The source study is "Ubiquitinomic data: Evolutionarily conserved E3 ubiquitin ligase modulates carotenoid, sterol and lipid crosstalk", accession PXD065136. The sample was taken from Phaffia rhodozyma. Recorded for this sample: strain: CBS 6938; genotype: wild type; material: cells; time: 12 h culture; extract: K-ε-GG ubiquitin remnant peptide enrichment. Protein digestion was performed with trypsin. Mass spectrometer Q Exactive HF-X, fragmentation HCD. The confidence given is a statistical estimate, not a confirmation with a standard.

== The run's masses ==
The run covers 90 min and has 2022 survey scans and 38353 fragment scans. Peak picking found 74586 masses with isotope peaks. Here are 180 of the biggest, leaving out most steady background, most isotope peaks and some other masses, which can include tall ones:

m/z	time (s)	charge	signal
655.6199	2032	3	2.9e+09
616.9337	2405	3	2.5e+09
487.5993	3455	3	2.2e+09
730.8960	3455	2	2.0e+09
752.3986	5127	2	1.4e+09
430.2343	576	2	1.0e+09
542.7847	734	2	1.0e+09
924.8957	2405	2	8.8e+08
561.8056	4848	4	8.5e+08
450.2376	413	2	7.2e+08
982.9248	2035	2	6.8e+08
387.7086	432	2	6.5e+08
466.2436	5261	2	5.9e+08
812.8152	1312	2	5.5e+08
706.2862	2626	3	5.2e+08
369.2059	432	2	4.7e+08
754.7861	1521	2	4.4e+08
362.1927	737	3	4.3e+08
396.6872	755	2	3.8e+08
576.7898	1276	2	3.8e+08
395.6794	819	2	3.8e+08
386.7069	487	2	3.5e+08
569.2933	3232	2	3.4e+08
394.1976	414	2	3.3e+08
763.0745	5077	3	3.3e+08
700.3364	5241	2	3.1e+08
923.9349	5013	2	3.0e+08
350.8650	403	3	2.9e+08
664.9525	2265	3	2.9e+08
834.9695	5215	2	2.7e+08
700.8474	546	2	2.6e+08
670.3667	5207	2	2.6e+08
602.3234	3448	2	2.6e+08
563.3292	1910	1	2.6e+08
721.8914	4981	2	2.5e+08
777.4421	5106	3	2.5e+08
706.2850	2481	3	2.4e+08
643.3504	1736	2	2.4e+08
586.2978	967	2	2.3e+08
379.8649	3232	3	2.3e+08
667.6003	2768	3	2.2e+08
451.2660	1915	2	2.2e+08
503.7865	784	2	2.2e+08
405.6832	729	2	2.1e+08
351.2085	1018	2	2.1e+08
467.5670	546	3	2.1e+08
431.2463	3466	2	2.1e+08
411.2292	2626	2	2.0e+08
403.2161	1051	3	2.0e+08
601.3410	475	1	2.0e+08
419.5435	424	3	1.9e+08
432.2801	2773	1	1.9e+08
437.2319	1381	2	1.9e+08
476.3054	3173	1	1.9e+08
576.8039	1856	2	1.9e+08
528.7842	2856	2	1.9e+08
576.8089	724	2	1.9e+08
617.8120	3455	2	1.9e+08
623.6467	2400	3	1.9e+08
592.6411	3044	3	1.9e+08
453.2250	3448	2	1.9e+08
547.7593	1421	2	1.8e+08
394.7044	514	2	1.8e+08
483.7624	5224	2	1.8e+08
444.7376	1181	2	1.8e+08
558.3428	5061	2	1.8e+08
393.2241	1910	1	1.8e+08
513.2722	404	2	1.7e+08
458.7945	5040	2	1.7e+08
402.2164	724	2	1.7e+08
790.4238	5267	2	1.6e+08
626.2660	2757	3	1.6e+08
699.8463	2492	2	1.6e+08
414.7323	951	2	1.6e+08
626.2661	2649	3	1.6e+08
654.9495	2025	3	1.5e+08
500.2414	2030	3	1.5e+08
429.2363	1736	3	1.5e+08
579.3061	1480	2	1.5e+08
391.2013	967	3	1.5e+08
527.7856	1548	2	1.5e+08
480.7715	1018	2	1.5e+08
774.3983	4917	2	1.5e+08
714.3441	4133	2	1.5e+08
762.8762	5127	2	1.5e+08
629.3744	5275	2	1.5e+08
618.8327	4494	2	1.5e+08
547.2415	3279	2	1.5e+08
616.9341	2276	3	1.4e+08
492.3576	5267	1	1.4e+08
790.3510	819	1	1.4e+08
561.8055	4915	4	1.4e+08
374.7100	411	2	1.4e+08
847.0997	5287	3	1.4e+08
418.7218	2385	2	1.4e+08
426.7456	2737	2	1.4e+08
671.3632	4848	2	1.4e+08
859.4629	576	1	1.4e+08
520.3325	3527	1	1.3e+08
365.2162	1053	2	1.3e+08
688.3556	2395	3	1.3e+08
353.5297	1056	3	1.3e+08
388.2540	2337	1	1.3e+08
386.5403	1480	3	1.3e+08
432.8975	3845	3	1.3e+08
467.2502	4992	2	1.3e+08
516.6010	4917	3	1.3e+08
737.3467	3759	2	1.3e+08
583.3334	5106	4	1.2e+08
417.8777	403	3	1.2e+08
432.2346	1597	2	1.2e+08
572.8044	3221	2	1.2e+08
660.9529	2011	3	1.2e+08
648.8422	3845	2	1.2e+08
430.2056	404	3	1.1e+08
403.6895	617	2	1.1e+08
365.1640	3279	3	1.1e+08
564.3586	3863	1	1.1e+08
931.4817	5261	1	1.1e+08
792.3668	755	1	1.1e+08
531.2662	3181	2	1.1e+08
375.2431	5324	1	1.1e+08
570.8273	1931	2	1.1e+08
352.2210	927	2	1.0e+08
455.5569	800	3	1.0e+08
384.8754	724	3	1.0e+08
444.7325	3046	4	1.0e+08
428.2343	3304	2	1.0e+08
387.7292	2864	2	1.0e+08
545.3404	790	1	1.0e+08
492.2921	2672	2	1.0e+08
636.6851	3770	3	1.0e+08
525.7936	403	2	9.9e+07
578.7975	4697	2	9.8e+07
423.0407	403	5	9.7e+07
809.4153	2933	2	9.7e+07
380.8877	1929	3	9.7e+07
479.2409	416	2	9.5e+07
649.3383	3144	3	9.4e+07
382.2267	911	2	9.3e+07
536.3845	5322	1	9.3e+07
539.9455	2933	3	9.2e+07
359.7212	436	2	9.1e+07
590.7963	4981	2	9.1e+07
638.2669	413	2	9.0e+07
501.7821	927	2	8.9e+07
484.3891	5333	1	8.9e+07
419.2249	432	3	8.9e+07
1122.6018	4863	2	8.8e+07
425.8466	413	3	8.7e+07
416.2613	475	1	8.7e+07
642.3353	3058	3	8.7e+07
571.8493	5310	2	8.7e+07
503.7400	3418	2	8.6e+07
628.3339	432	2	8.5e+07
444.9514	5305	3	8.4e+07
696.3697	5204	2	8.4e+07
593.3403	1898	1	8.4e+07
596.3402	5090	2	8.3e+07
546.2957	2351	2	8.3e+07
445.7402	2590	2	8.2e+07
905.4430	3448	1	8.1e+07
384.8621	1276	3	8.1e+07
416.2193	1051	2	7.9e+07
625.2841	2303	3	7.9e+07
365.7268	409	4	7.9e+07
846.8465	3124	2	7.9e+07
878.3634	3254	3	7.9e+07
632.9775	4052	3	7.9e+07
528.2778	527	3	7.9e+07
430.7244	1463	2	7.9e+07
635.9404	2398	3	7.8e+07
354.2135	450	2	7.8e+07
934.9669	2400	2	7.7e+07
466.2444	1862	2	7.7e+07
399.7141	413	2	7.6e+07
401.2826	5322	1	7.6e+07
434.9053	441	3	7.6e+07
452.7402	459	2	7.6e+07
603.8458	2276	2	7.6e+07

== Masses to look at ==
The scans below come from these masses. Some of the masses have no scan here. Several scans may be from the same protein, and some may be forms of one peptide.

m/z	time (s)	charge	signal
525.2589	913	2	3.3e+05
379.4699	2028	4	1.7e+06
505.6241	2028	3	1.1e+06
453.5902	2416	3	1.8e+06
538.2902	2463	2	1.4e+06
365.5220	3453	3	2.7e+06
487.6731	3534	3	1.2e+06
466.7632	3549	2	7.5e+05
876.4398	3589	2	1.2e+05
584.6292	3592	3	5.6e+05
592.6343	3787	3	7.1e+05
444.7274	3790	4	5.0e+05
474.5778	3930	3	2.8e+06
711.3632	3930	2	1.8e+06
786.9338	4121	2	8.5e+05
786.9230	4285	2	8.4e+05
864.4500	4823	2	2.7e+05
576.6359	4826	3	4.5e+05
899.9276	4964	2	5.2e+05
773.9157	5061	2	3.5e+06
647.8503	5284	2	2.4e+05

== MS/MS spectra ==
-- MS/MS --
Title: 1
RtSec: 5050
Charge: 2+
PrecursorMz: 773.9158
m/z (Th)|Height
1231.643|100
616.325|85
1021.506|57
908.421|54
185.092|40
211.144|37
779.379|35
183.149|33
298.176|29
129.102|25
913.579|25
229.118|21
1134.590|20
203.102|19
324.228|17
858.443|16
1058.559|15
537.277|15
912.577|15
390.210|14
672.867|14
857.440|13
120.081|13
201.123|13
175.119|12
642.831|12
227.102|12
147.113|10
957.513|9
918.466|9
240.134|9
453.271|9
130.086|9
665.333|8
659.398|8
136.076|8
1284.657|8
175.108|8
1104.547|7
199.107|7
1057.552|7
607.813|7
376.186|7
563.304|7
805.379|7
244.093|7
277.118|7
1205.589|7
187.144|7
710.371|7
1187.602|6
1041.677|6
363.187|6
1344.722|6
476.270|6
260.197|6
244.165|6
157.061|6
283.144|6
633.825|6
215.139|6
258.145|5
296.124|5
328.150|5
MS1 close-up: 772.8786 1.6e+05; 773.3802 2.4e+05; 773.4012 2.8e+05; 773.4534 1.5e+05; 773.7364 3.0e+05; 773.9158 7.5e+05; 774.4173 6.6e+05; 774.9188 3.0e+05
Possible peptides:
#1 TTLPLLENQFSQR (0.99)
Source protein: Cpii coat sec24 protein (A0A0F7SHF1, Phaffia rhodozyma)
Ion assignments:
1231.643,y10
616.325,y10^2
1021.506,y8
908.421,y7
185.092,b2-H2O
211.144,int(LP)
779.379,y6
183.149,int(LP-CO)
298.176,b3-H2O
1134.590,y9
203.102,b2
324.228,int(LPL)
537.277,y4
390.210,y3
672.867,y11^2
120.081,imm F
175.119,y1
453.271,int(PLLE)
665.333,y5
175.108,a2
607.813,y10-NH3^2
244.093,int(EN)
187.144,int(TL-CO)
1344.722,y11
215.139,int(TL)
Probable co-eluting peptide: SSSPETVFFSSELK [z=2] - y1 147.113, y2 260.197, y4 476.270, y5 563.304, y6 710.371, y7 857.440, y9 1057.552

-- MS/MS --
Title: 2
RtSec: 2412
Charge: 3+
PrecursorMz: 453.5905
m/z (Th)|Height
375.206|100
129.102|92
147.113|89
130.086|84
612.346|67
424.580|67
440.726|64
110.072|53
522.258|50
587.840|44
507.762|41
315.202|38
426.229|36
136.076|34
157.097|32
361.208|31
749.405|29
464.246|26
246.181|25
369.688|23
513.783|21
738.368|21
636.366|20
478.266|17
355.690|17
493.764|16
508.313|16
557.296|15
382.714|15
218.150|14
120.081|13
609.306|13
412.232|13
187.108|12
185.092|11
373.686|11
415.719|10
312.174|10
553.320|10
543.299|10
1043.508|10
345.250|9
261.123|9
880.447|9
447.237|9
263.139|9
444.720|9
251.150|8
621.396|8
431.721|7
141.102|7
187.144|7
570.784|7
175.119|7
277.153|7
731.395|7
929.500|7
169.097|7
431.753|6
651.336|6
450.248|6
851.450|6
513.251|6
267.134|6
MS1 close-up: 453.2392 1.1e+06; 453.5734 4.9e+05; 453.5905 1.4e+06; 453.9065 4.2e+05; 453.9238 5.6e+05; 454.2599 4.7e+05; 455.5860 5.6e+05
Possible peptides:
#1 SPYRPHLYVVK (0.99)
Source protein: Cpii coat sec24 protein (A0A0F7SHF1, Phaffia rhodozyma)
Ion assignments:
129.102,y1-H2O
147.113,y1
130.086,y1-NH3
424.580,y10^3
110.072,imm H
587.840,y9^2
507.762,b8^2
426.229,b7^2
136.076,imm Y
157.097,a2
246.181,y2
369.688,b6^2
738.368,b6
636.366,y10^2
508.313,y4
557.296,b9^2
185.092,b2
345.250,y3
621.396,y5
651.336,int(PYRPH)
851.450,b7
Probable co-eluting peptide: RLGLGDHMYPAK [z=3] - y2 218.150, y3 315.202, y4 478.266, y5 609.306, b6 612.346, b7 749.405, b8 880.447, b9 1043.508

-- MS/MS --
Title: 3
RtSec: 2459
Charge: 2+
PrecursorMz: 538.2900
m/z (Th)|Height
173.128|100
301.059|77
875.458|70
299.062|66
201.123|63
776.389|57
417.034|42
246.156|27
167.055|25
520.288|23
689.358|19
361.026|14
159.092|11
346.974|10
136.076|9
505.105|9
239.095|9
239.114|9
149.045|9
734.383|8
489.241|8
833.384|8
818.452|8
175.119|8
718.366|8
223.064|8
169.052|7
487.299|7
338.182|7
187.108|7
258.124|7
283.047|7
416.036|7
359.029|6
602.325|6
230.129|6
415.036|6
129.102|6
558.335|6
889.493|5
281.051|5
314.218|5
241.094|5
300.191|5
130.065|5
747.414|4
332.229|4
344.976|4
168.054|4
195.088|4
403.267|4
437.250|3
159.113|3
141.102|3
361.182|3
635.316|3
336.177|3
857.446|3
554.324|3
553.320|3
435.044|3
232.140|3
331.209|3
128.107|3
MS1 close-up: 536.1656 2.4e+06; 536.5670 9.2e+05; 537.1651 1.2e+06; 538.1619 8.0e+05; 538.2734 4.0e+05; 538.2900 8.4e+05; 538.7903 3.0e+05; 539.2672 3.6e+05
Possible peptides:
#1 TVVSSLQDAR (0.99)
Source protein: Cpii coat sec24 protein (A0A0F7SHF1, Phaffia rhodozyma)
Ion assignments:
173.128,a2
875.458,y8
201.123,b2
776.389,y7
246.156,y2
689.358,y6
489.241,y4
175.119,y1
187.108,int(VS)
602.325,y5
300.191,b3
159.113,int(VS-CO)
361.182,y3
336.177,y6-H2O^2
857.446,y8-H2O

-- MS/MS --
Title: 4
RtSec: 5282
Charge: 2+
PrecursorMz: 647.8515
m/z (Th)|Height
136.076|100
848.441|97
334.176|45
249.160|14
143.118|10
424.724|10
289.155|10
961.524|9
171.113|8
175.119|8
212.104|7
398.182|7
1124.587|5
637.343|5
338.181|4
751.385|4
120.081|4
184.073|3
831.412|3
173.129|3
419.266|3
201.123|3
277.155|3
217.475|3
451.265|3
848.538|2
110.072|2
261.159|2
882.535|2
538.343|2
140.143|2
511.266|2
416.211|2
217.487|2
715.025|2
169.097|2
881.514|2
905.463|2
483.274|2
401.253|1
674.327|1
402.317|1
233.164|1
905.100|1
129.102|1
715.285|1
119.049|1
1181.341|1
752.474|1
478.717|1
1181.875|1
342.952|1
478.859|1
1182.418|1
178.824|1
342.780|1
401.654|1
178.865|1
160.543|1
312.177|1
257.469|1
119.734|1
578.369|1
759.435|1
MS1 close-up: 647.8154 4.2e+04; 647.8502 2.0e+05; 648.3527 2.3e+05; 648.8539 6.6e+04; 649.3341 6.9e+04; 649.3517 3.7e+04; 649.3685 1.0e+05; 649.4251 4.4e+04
Possible peptides:
#1 GLYIPNWIYR (0.99)
Source protein: ER lumen protein-retaining receptor (A0A0F7SH16, Phaffia rhodozyma)
Ion assignments:
136.076,imm Y
848.441,y6
334.176,b3
249.160,int(LY-CO)
143.118,a2
424.724,y6^2
961.524,y7
171.113,b2
175.119,y1
212.104,int(PN)
398.182,int(PNW)
1124.587,y8
637.343,y4
338.181,y2
751.385,y5
831.412,y6-NH3
277.155,int(LY)
451.265,y3
511.266,int(IPNW)
416.211,y6-NH3^2
674.327,int(PNWIY)

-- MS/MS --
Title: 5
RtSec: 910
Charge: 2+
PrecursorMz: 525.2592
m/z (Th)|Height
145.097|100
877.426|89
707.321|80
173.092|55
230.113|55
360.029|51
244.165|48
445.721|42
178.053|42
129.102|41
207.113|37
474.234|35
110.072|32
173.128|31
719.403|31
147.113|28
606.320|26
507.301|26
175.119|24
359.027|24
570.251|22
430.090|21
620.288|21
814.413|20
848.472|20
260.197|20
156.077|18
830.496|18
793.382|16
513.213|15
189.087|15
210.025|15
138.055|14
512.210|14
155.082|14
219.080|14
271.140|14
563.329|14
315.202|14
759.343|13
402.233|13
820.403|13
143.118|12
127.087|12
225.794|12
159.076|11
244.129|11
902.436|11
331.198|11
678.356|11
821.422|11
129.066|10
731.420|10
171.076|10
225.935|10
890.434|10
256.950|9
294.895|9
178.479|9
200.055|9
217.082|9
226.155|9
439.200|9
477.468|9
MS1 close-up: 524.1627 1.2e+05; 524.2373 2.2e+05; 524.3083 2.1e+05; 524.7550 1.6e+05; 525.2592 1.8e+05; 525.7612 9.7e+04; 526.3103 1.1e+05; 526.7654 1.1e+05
Possible peptides:
#1 TAGLSSSDSPK (0.99)
Source protein: Histone acetyltransferase type B catalytic subunit (A0A0F7SU85, Phaffia rhodozyma)
Ion assignments:
145.097,a2
877.426,y9
707.321,y7
173.092,b2
230.113,b3
244.165,y2
129.102,y1-H2O
147.113,y1
620.288,y6
155.082,b2-H2O
820.403,y8
331.198,y3
226.155,y2-H2O

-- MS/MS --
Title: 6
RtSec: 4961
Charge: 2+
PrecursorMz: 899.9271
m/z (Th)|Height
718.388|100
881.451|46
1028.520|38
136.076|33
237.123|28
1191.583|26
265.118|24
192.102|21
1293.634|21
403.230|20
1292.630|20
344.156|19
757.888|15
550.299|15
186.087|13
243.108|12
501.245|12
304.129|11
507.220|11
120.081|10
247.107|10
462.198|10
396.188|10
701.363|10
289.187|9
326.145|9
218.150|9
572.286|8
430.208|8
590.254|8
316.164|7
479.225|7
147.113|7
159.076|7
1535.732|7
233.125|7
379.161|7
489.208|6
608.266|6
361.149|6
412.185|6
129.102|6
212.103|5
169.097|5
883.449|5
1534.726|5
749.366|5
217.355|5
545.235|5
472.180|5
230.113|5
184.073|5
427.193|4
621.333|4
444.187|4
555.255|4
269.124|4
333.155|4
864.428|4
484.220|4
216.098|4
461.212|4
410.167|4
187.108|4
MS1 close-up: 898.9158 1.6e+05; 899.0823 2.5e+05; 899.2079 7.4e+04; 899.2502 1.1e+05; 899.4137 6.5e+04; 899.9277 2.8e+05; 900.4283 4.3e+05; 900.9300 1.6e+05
Possible peptides:
#1 YTGGQTYFYPAFNAAK (0.99)
Source protein: Cpii coat sec24 protein (A0A0F7SHF1, Phaffia rhodozyma)
Ion assignments:
718.388,y7
881.451,y8
1028.520,y9
136.076,imm Y
237.123,a2
1191.583,y10
265.118,b2
1293.634,y11+i
403.230,y4
1292.630,y11
344.156,int(TGGQ)
550.299,y5
186.087,int(GQ)
243.108,int(GGQ)
501.245,int(PAFNA)
304.129,b3-H2O
507.220,b5
120.081,imm F
247.107,b2-H2O
701.363,y7-NH3
289.187,y3
218.150,y2
572.286,int(PAFNAA)
430.208,int(PAFN)
590.254,b6-H2O
316.164,int(PAF)
479.225,a5
147.113,y1
159.076,int(TG)
1535.732,y14+i
379.161,b4
489.208,b5-H2O
608.266,b6
361.149,b4-H2O
412.185,int(TYF)
129.102,y1-H2O
212.103,int(QT-H2O)
169.097,int(PA)
1534.726,y14
230.113,int(QT)
621.333,y6
333.155,int(AFN)
864.428,y8-NH3
216.098,int(TGG)

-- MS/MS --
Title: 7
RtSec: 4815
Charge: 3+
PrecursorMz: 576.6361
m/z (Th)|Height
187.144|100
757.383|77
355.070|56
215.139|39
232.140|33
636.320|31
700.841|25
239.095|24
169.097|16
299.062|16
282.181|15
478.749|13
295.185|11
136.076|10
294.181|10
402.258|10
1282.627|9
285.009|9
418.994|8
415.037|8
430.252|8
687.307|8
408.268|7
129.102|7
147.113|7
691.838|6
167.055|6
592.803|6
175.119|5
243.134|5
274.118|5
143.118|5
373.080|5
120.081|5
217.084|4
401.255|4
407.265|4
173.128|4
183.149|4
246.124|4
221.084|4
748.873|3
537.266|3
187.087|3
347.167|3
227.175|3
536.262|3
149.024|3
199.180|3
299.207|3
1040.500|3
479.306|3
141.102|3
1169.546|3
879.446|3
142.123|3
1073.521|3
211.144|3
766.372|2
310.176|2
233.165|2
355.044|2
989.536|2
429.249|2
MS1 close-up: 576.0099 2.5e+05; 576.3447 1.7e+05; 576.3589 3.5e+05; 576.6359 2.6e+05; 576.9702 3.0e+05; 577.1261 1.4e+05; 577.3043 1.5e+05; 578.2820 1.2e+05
Possible peptides:
#1 TILESLDRLPNEDGR (0.99)
Source protein: Cpii coat sec24 protein (A0A0F7SHF1, Phaffia rhodozyma)
Ion assignments:
187.144,a2
757.383,y13^2
215.139,b2
232.140,y2
636.320,y11^2
700.841,y12^2
478.749,y8^2
687.307,y6
691.838,y12-H2O^2
592.803,y10^2
175.119,y1
243.134,int(LE)
217.084,int(ES)
183.149,int(LP-CO)
347.167,y3
227.175,int(IL)
536.262,y9^2
199.180,int(IL-CO)
211.144,int(LP)

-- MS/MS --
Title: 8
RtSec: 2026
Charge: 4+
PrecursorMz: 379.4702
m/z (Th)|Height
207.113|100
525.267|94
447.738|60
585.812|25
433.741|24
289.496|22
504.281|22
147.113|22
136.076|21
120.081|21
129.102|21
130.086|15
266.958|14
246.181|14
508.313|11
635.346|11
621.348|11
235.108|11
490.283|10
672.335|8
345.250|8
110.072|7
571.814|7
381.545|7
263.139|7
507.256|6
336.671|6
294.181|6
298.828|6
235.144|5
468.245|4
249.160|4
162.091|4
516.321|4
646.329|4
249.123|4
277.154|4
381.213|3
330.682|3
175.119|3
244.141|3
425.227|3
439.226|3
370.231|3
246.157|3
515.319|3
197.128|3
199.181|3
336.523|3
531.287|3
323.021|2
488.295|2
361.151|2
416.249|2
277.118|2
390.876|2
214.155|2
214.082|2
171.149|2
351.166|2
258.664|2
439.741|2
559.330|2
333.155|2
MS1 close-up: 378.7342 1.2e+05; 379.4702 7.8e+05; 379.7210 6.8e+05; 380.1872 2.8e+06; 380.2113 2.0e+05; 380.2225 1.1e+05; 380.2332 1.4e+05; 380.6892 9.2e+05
Relative to scan 2, the neutral mass is about 156.10 Da heavier. Recurring here: scan 2's y1, y2, y3 and y4. Shifted by that mass, divided by the ion's charge: scan 2's b6^2 to 447.738 (b7^2 here), b7^2 to 504.281 (b8^2 here), b8^2 to 585.812 (b9^2 here), b9^2 to 635.346 (b10^2 here).
Possible peptides:
#1 RSPYRPHLYVVK (0.99)
Source protein: Cpii coat sec24 protein (A0A0F7SHF1, Phaffia rhodozyma)
Ion assignments:
447.738,b7^2
585.812,b9^2
504.281,b8^2
147.113,y1
136.076,imm Y
129.102,y1-H2O
130.086,y1-NH3
246.181,y2
508.313,y4
635.346,b10^2
345.250,y3
110.072,imm H
298.828,b7^3
330.682,b5^2
244.141,b2
439.226,b7-NH3^2
336.523,b8^3
390.876,b9^3

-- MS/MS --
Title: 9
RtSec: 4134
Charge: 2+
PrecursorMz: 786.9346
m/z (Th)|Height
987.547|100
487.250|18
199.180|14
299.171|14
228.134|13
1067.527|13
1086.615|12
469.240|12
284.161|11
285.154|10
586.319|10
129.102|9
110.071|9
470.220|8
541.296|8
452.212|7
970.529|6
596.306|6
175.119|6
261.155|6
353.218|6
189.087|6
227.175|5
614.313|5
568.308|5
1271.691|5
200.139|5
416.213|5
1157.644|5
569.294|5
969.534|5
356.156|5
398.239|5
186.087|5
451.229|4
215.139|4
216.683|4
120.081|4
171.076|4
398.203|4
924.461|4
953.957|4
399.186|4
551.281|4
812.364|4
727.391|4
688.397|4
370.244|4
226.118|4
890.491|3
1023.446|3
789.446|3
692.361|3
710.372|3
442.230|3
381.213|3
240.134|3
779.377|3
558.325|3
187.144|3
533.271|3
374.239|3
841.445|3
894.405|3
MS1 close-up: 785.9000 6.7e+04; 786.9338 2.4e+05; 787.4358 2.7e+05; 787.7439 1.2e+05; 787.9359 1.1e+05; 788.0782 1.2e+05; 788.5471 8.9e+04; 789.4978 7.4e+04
Possible peptides:
#1 STLNAVPTTNSLLNK (0.99)
Source protein: Cpii coat sec24 protein (A0A0F7SHF1, Phaffia rhodozyma)
Ion assignments:
987.547,y9
487.250,b5
199.180,int(LL-CO)
299.171,int(LNA)
228.134,int(LN)
1086.615,y10
469.240,b5-H2O
284.161,b3-H2O
285.154,int(NAV)
586.319,b6
129.102,y1-H2O
470.220,b5-NH3
261.155,y2
189.087,b2
227.175,int(LL)
614.313,int(PTTNSL)
568.308,b6-H2O
1271.691,y12
200.139,int(LN-CO)
416.213,b4
1157.644,y11
569.294,b6-NH3
969.534,y9-H2O
398.239,int(LNAV)
186.087,int(NA)
215.139,int(TL)
171.076,b2-H2O
398.203,b4-H2O
399.186,b4-NH3
688.397,y6
890.491,y8
789.446,y7
558.325,a6
187.144,int(TL-CO)
374.239,y3

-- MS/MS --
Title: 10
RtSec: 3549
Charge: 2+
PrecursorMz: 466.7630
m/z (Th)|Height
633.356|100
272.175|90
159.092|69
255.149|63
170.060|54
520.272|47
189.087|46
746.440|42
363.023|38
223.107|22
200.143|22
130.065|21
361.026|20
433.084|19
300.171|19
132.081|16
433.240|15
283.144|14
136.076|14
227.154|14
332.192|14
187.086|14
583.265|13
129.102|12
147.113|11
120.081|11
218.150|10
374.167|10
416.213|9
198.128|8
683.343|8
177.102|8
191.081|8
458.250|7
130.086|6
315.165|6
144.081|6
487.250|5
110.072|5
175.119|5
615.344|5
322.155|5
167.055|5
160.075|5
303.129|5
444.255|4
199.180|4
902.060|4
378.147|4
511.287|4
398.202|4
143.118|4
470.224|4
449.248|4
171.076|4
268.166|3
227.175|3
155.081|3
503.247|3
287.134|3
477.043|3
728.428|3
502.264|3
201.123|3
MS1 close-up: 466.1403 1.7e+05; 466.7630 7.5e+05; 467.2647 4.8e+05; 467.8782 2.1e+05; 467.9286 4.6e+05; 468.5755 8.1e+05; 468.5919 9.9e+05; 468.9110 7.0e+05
Possible peptides:
#1 WLLSTNAK (0.99)
Source protein: Cytochrome c oxidase subunit 1 (COX1, A0A0C4MWL3, Phaffia rhodozyma)
Ion assignments:
633.356,y6
272.175,a2
159.092,imm W
520.272,y5
189.087,int(ST)
746.440,y7
300.171,b2
433.240,y4
332.192,y3
129.102,y1-H2O
147.113,y1
218.150,y2
374.167,int(STNA)
416.213,y4-NH3
458.250,precursor-NH3^2
130.086,y1-NH3
315.165,y3-NH3
615.344,y6-H2O
303.129,int(STN)
199.180,int(LL-CO)
171.076,int(ST-H2O)
227.175,int(LL)
503.247,y5-NH3
287.134,int(TNA)
728.428,y7-H2O
502.264,y5-H2O
201.123,y2-NH3

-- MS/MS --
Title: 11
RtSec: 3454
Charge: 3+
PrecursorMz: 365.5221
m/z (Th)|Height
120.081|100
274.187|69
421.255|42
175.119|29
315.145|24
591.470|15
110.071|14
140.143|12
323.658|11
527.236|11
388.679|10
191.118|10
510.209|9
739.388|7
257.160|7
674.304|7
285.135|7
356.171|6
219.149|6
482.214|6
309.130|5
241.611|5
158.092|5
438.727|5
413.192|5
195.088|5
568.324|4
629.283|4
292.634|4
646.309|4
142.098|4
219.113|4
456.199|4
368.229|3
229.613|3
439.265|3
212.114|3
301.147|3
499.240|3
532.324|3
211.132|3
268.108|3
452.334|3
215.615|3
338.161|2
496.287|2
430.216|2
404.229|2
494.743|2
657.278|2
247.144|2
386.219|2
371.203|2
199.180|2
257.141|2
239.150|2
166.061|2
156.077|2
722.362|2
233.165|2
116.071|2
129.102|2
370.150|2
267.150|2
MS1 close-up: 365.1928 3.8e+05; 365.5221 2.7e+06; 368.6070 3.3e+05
Possible peptides:
#1 AFHGNFFVR (0.99)
Source protein: Cpii coat sec24 protein (A0A0F7SHF1, Phaffia rhodozyma)
Ion assignments:
120.081,imm F
274.187,y2
421.255,y3
175.119,y1
110.071,imm H
527.236,b5
191.118,a2
510.209,b5-NH3
739.388,y6
257.160,y2-NH3
674.304,b6
285.135,int(FH)
356.171,b3
219.149,int(FV-CO)
309.130,int(HGN)
158.092,y1-NH3
438.727,y7^2
413.192,b4
195.088,int(HG)
568.324,y4
646.309,a6
219.113,b2
456.199,int(FHGN)
499.240,a5
211.132,y3^2
338.161,b3-H2O
430.216,y7-NH3^2
404.229,y3-NH3
657.278,b6-NH3
247.144,int(FV)
257.141,int(FH-CO)
722.362,y6-NH3

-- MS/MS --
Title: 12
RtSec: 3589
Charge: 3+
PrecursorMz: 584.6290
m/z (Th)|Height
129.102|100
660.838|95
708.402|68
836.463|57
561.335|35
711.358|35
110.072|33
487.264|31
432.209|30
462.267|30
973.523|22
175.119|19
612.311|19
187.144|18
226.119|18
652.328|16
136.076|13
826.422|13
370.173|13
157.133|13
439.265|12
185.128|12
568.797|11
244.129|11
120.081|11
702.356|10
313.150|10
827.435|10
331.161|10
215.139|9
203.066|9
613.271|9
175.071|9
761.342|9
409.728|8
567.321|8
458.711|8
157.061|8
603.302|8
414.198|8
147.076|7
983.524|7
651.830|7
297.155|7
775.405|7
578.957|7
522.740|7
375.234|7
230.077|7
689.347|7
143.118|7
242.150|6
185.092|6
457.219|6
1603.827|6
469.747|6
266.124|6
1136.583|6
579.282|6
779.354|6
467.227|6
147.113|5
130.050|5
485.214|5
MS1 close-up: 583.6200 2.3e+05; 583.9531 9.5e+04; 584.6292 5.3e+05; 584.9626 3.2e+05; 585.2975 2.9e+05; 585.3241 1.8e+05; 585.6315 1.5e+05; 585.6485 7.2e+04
Possible peptides:
#1 SDKTPSYHQFVSSLR (0.99)
Source protein: Cpii coat sec24 protein (A0A0F7SHF1, Phaffia rhodozyma)
Ion assignments:
660.838,y11^2
708.402,y6
836.463,y7
561.335,y5
711.358,y12^2
110.072,imm H
487.264,y8^2
432.209,b4
462.267,y4
973.523,y8
175.119,y1
612.311,y10^2
652.328,y11-NH3^2
136.076,imm Y
568.797,y9^2
244.129,int(DK)
120.081,imm F
702.356,y12-H2O^2
313.150,b3-H2O
331.161,b3
203.066,b2
613.271,int(PSYHQ)
175.071,a2
761.342,b7-H2O
409.728,y7-H2O^2
458.711,b8^2
603.302,y10-H2O^2
414.198,b4-H2O
651.830,y11-H2O^2
775.405,y13^2
578.957,precursor-NH3^3
522.740,b9^2
375.234,y3
185.092,int(PS)
266.124,int(HQ)
1136.583,y9
779.354,b7
485.214,int(PSYH)

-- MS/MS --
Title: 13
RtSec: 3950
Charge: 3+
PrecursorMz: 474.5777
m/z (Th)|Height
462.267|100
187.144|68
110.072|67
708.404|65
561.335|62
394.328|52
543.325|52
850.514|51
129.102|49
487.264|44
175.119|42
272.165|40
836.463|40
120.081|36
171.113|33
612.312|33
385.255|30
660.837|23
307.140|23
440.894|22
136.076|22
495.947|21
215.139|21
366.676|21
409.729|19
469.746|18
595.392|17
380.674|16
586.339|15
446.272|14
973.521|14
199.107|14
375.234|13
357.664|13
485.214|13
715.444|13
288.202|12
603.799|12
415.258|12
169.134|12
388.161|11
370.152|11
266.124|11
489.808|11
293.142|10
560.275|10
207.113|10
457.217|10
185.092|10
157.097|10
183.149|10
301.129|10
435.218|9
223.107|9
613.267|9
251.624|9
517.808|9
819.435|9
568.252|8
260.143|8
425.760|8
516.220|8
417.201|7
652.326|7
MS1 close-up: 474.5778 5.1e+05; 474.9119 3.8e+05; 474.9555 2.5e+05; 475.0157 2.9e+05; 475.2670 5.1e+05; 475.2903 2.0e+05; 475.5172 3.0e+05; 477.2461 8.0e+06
Against scan 12, the neutral mass is about 330.15 Da lighter. Shared peaks include scan 12's y4, y5, y6, y7, y8, y8^2, y10^2 and y11^2. Shifted by that mass, divided by the ion's charge: that scan's b9^2 to 357.664 (b6^2 here).
Possible peptides:
#1 TPSYHQFVSSLR (0.99)
Source protein: Cpii coat sec24 protein (A0A0F7SHF1, Phaffia rhodozyma)
Ion assignments:
462.267,y4
110.072,imm H
708.404,y6
561.335,y5
543.325,y5-H2O
487.264,y8^2
175.119,y1
272.165,y5-H2O^2
836.463,y7
120.081,imm F
171.113,a2
612.312,y10^2
660.837,y11^2
440.894,y11^3
136.076,imm Y
409.729,y7-H2O^2
973.521,y8
199.107,b2
375.234,y3
357.664,b6^2
485.214,int(PSYH)
288.202,y2
603.799,y10-NH3^2
388.161,int(SYH)
370.152,int(SYH-H2O)
266.124,int(HQ)
185.092,int(PS)
157.097,int(PS-CO)
301.129,int(YH)
819.435,y7-NH3
568.252,b5-H2O
516.220,int(SYHQ)
652.326,y11-NH3^2

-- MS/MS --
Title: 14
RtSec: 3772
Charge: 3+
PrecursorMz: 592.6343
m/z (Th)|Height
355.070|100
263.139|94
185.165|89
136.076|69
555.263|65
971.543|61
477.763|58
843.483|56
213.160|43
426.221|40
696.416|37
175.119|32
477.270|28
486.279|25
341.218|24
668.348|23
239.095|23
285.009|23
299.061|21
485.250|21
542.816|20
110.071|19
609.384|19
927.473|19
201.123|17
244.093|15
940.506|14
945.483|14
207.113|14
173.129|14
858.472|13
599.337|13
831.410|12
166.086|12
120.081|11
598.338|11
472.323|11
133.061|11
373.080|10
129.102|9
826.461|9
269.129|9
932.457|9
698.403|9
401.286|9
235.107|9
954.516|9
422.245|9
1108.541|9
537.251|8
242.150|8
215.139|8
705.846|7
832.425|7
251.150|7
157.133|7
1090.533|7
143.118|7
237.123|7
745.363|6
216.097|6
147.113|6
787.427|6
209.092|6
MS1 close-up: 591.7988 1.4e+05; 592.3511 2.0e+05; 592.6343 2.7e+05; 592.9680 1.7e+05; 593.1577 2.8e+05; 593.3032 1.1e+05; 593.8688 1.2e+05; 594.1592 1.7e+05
Possible peptides:
#1 AYIHPYVTYIEGGHR (0.99)
Source protein: Cpii coat sec24 protein (A0A0F7SHF1, Phaffia rhodozyma)
Ion assignments:
136.076,imm Y
555.263,y5
426.221,y4
175.119,y1
477.270,int(VTYI)
668.348,y6
485.250,b4
110.071,imm H
927.473,b8-H2O
244.093,int(EGG)
945.483,b8
207.113,a2
831.410,y7
269.129,y5-H2O^2
932.457,y8
235.107,b2
1108.541,b9
537.251,y5-H2O
705.846,y12-H2O^2
1090.533,b9-H2O
745.363,b6
Probable co-eluting peptide: VIQFSHAILR [z=2] - b2 213.160, b3 341.218, y3 401.286, y4 472.323, y5 609.384, y6 696.416, y7 843.483, y8 971.543

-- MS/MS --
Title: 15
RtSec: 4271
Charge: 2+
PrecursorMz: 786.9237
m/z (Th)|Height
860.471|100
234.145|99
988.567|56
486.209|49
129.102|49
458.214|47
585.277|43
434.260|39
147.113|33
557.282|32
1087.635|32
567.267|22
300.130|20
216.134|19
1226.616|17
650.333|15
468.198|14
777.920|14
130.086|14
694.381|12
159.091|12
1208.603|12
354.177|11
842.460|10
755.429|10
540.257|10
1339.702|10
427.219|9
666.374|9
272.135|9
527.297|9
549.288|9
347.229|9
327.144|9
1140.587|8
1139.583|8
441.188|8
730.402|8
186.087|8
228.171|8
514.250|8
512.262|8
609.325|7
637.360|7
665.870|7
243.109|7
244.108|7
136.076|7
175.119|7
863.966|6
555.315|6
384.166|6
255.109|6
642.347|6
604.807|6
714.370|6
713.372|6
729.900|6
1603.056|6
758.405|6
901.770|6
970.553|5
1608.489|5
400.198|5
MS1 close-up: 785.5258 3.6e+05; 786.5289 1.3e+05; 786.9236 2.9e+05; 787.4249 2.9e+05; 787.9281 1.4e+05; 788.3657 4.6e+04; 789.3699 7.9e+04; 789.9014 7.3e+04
Possible peptides:
#1 GGAGGWVKPLTDSISK (0.99)
Source protein: Auxin efflux carrier protein (AEC1, A0A1I9Q733, Phaffia rhodozyma)
Ion assignments:
860.471,y8
234.145,y2
988.567,y9
486.209,b6
129.102,y1-H2O
458.214,a6
585.277,b7
434.260,y4
147.113,y1
557.282,a7
1087.635,y10
567.267,b7-H2O
300.130,b5
216.134,y2-H2O
1226.616,b13
650.333,y6
468.198,b6-H2O
777.920,precursor-H2O^2
130.086,y1-NH3
694.381,y13^2
159.091,imm W
1208.603,b13-H2O
842.460,y8-H2O
1339.702,b14
427.219,int(PLTD)
666.374,y12^2+i
272.135,a5
549.288,y5
347.229,y3
1140.587,b12+i
1139.583,b12
730.402,y14^2+i
186.087,b3
228.171,int(VK)
514.250,int(PLTDS)
637.360,y11^2
665.870,y12^2
243.109,b4
244.108,int(GW)
604.807,b13-H2O^2
713.372,b8
729.900,y14^2
758.405,y15^2
970.553,y9-H2O
400.198,int(GGWV)

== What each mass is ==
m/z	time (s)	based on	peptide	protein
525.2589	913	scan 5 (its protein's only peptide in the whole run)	TAGLSSSDSPK	Histone acetyltransferase type B catalytic subunit (A0A0F7SU85) (rests on one peptide)
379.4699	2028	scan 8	RSPYRPHLYVVK	Cpii coat sec24 protein (A0A0F7SHF1)
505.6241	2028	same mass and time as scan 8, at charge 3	RSPYRPHLYVVK	Cpii coat sec24 protein (A0A0F7SHF1)
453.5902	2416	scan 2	SPYRPHLYVVK	Cpii coat sec24 protein (A0A0F7SHF1)
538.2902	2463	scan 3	TVVSSLQDAR	Cpii coat sec24 protein (A0A0F7SHF1)
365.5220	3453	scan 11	AFHGNFFVR	Cpii coat sec24 protein (A0A0F7SHF1)
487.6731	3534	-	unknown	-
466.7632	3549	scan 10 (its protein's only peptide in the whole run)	WLLSTNAK	COX1 (rests on one peptide)
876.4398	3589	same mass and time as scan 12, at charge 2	SDKTPSYHQFVSSLR	Cpii coat sec24 protein (A0A0F7SHF1)
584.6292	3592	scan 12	SDKTPSYHQFVSSLR	Cpii coat sec24 protein (A0A0F7SHF1)
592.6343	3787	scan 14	AYIHPYVTYIEGGHR	Cpii coat sec24 protein (A0A0F7SHF1)
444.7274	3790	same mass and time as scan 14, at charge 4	AYIHPYVTYIEGGHR	Cpii coat sec24 protein (A0A0F7SHF1)
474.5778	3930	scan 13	TPSYHQFVSSLR	Cpii coat sec24 protein (A0A0F7SHF1)
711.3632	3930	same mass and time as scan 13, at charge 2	TPSYHQFVSSLR	Cpii coat sec24 protein (A0A0F7SHF1)
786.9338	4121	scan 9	STLNAVPTTNSLLNK	Cpii coat sec24 protein (A0A0F7SHF1)
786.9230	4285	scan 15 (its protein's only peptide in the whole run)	GGAGGWVKPLTDSISK	AEC1 (rests on one peptide)
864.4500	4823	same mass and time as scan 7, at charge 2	TILESLDRLPNEDGR	Cpii coat sec24 protein (A0A0F7SHF1)
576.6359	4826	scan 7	TILESLDRLPNEDGR	Cpii coat sec24 protein (A0A0F7SHF1)
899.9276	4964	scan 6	YTGGQTYFYPAFNAAK	Cpii coat sec24 protein (A0A0F7SHF1)
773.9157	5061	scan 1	TTLPLLENQFSQR	Cpii coat sec24 protein (A0A0F7SHF1)
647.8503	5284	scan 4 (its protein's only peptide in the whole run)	GLYIPNWIYR	ER lumen protein-retaining receptor (A0A0F7SH16) (rests on one peptide)

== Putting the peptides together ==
- Scans 1, 2, 3, 6, 7, 8, 9, 11, 12, 13 and 14: 11 peptides of Cpii coat sec24 protein (A0A0F7SHF1, Phaffia rhodozyma). These scans cover residues 212-226, 264-278, 357-371, 539-554, 591-599, 684-693, 853-865, 878-889 and 909-923 of its 930 residues.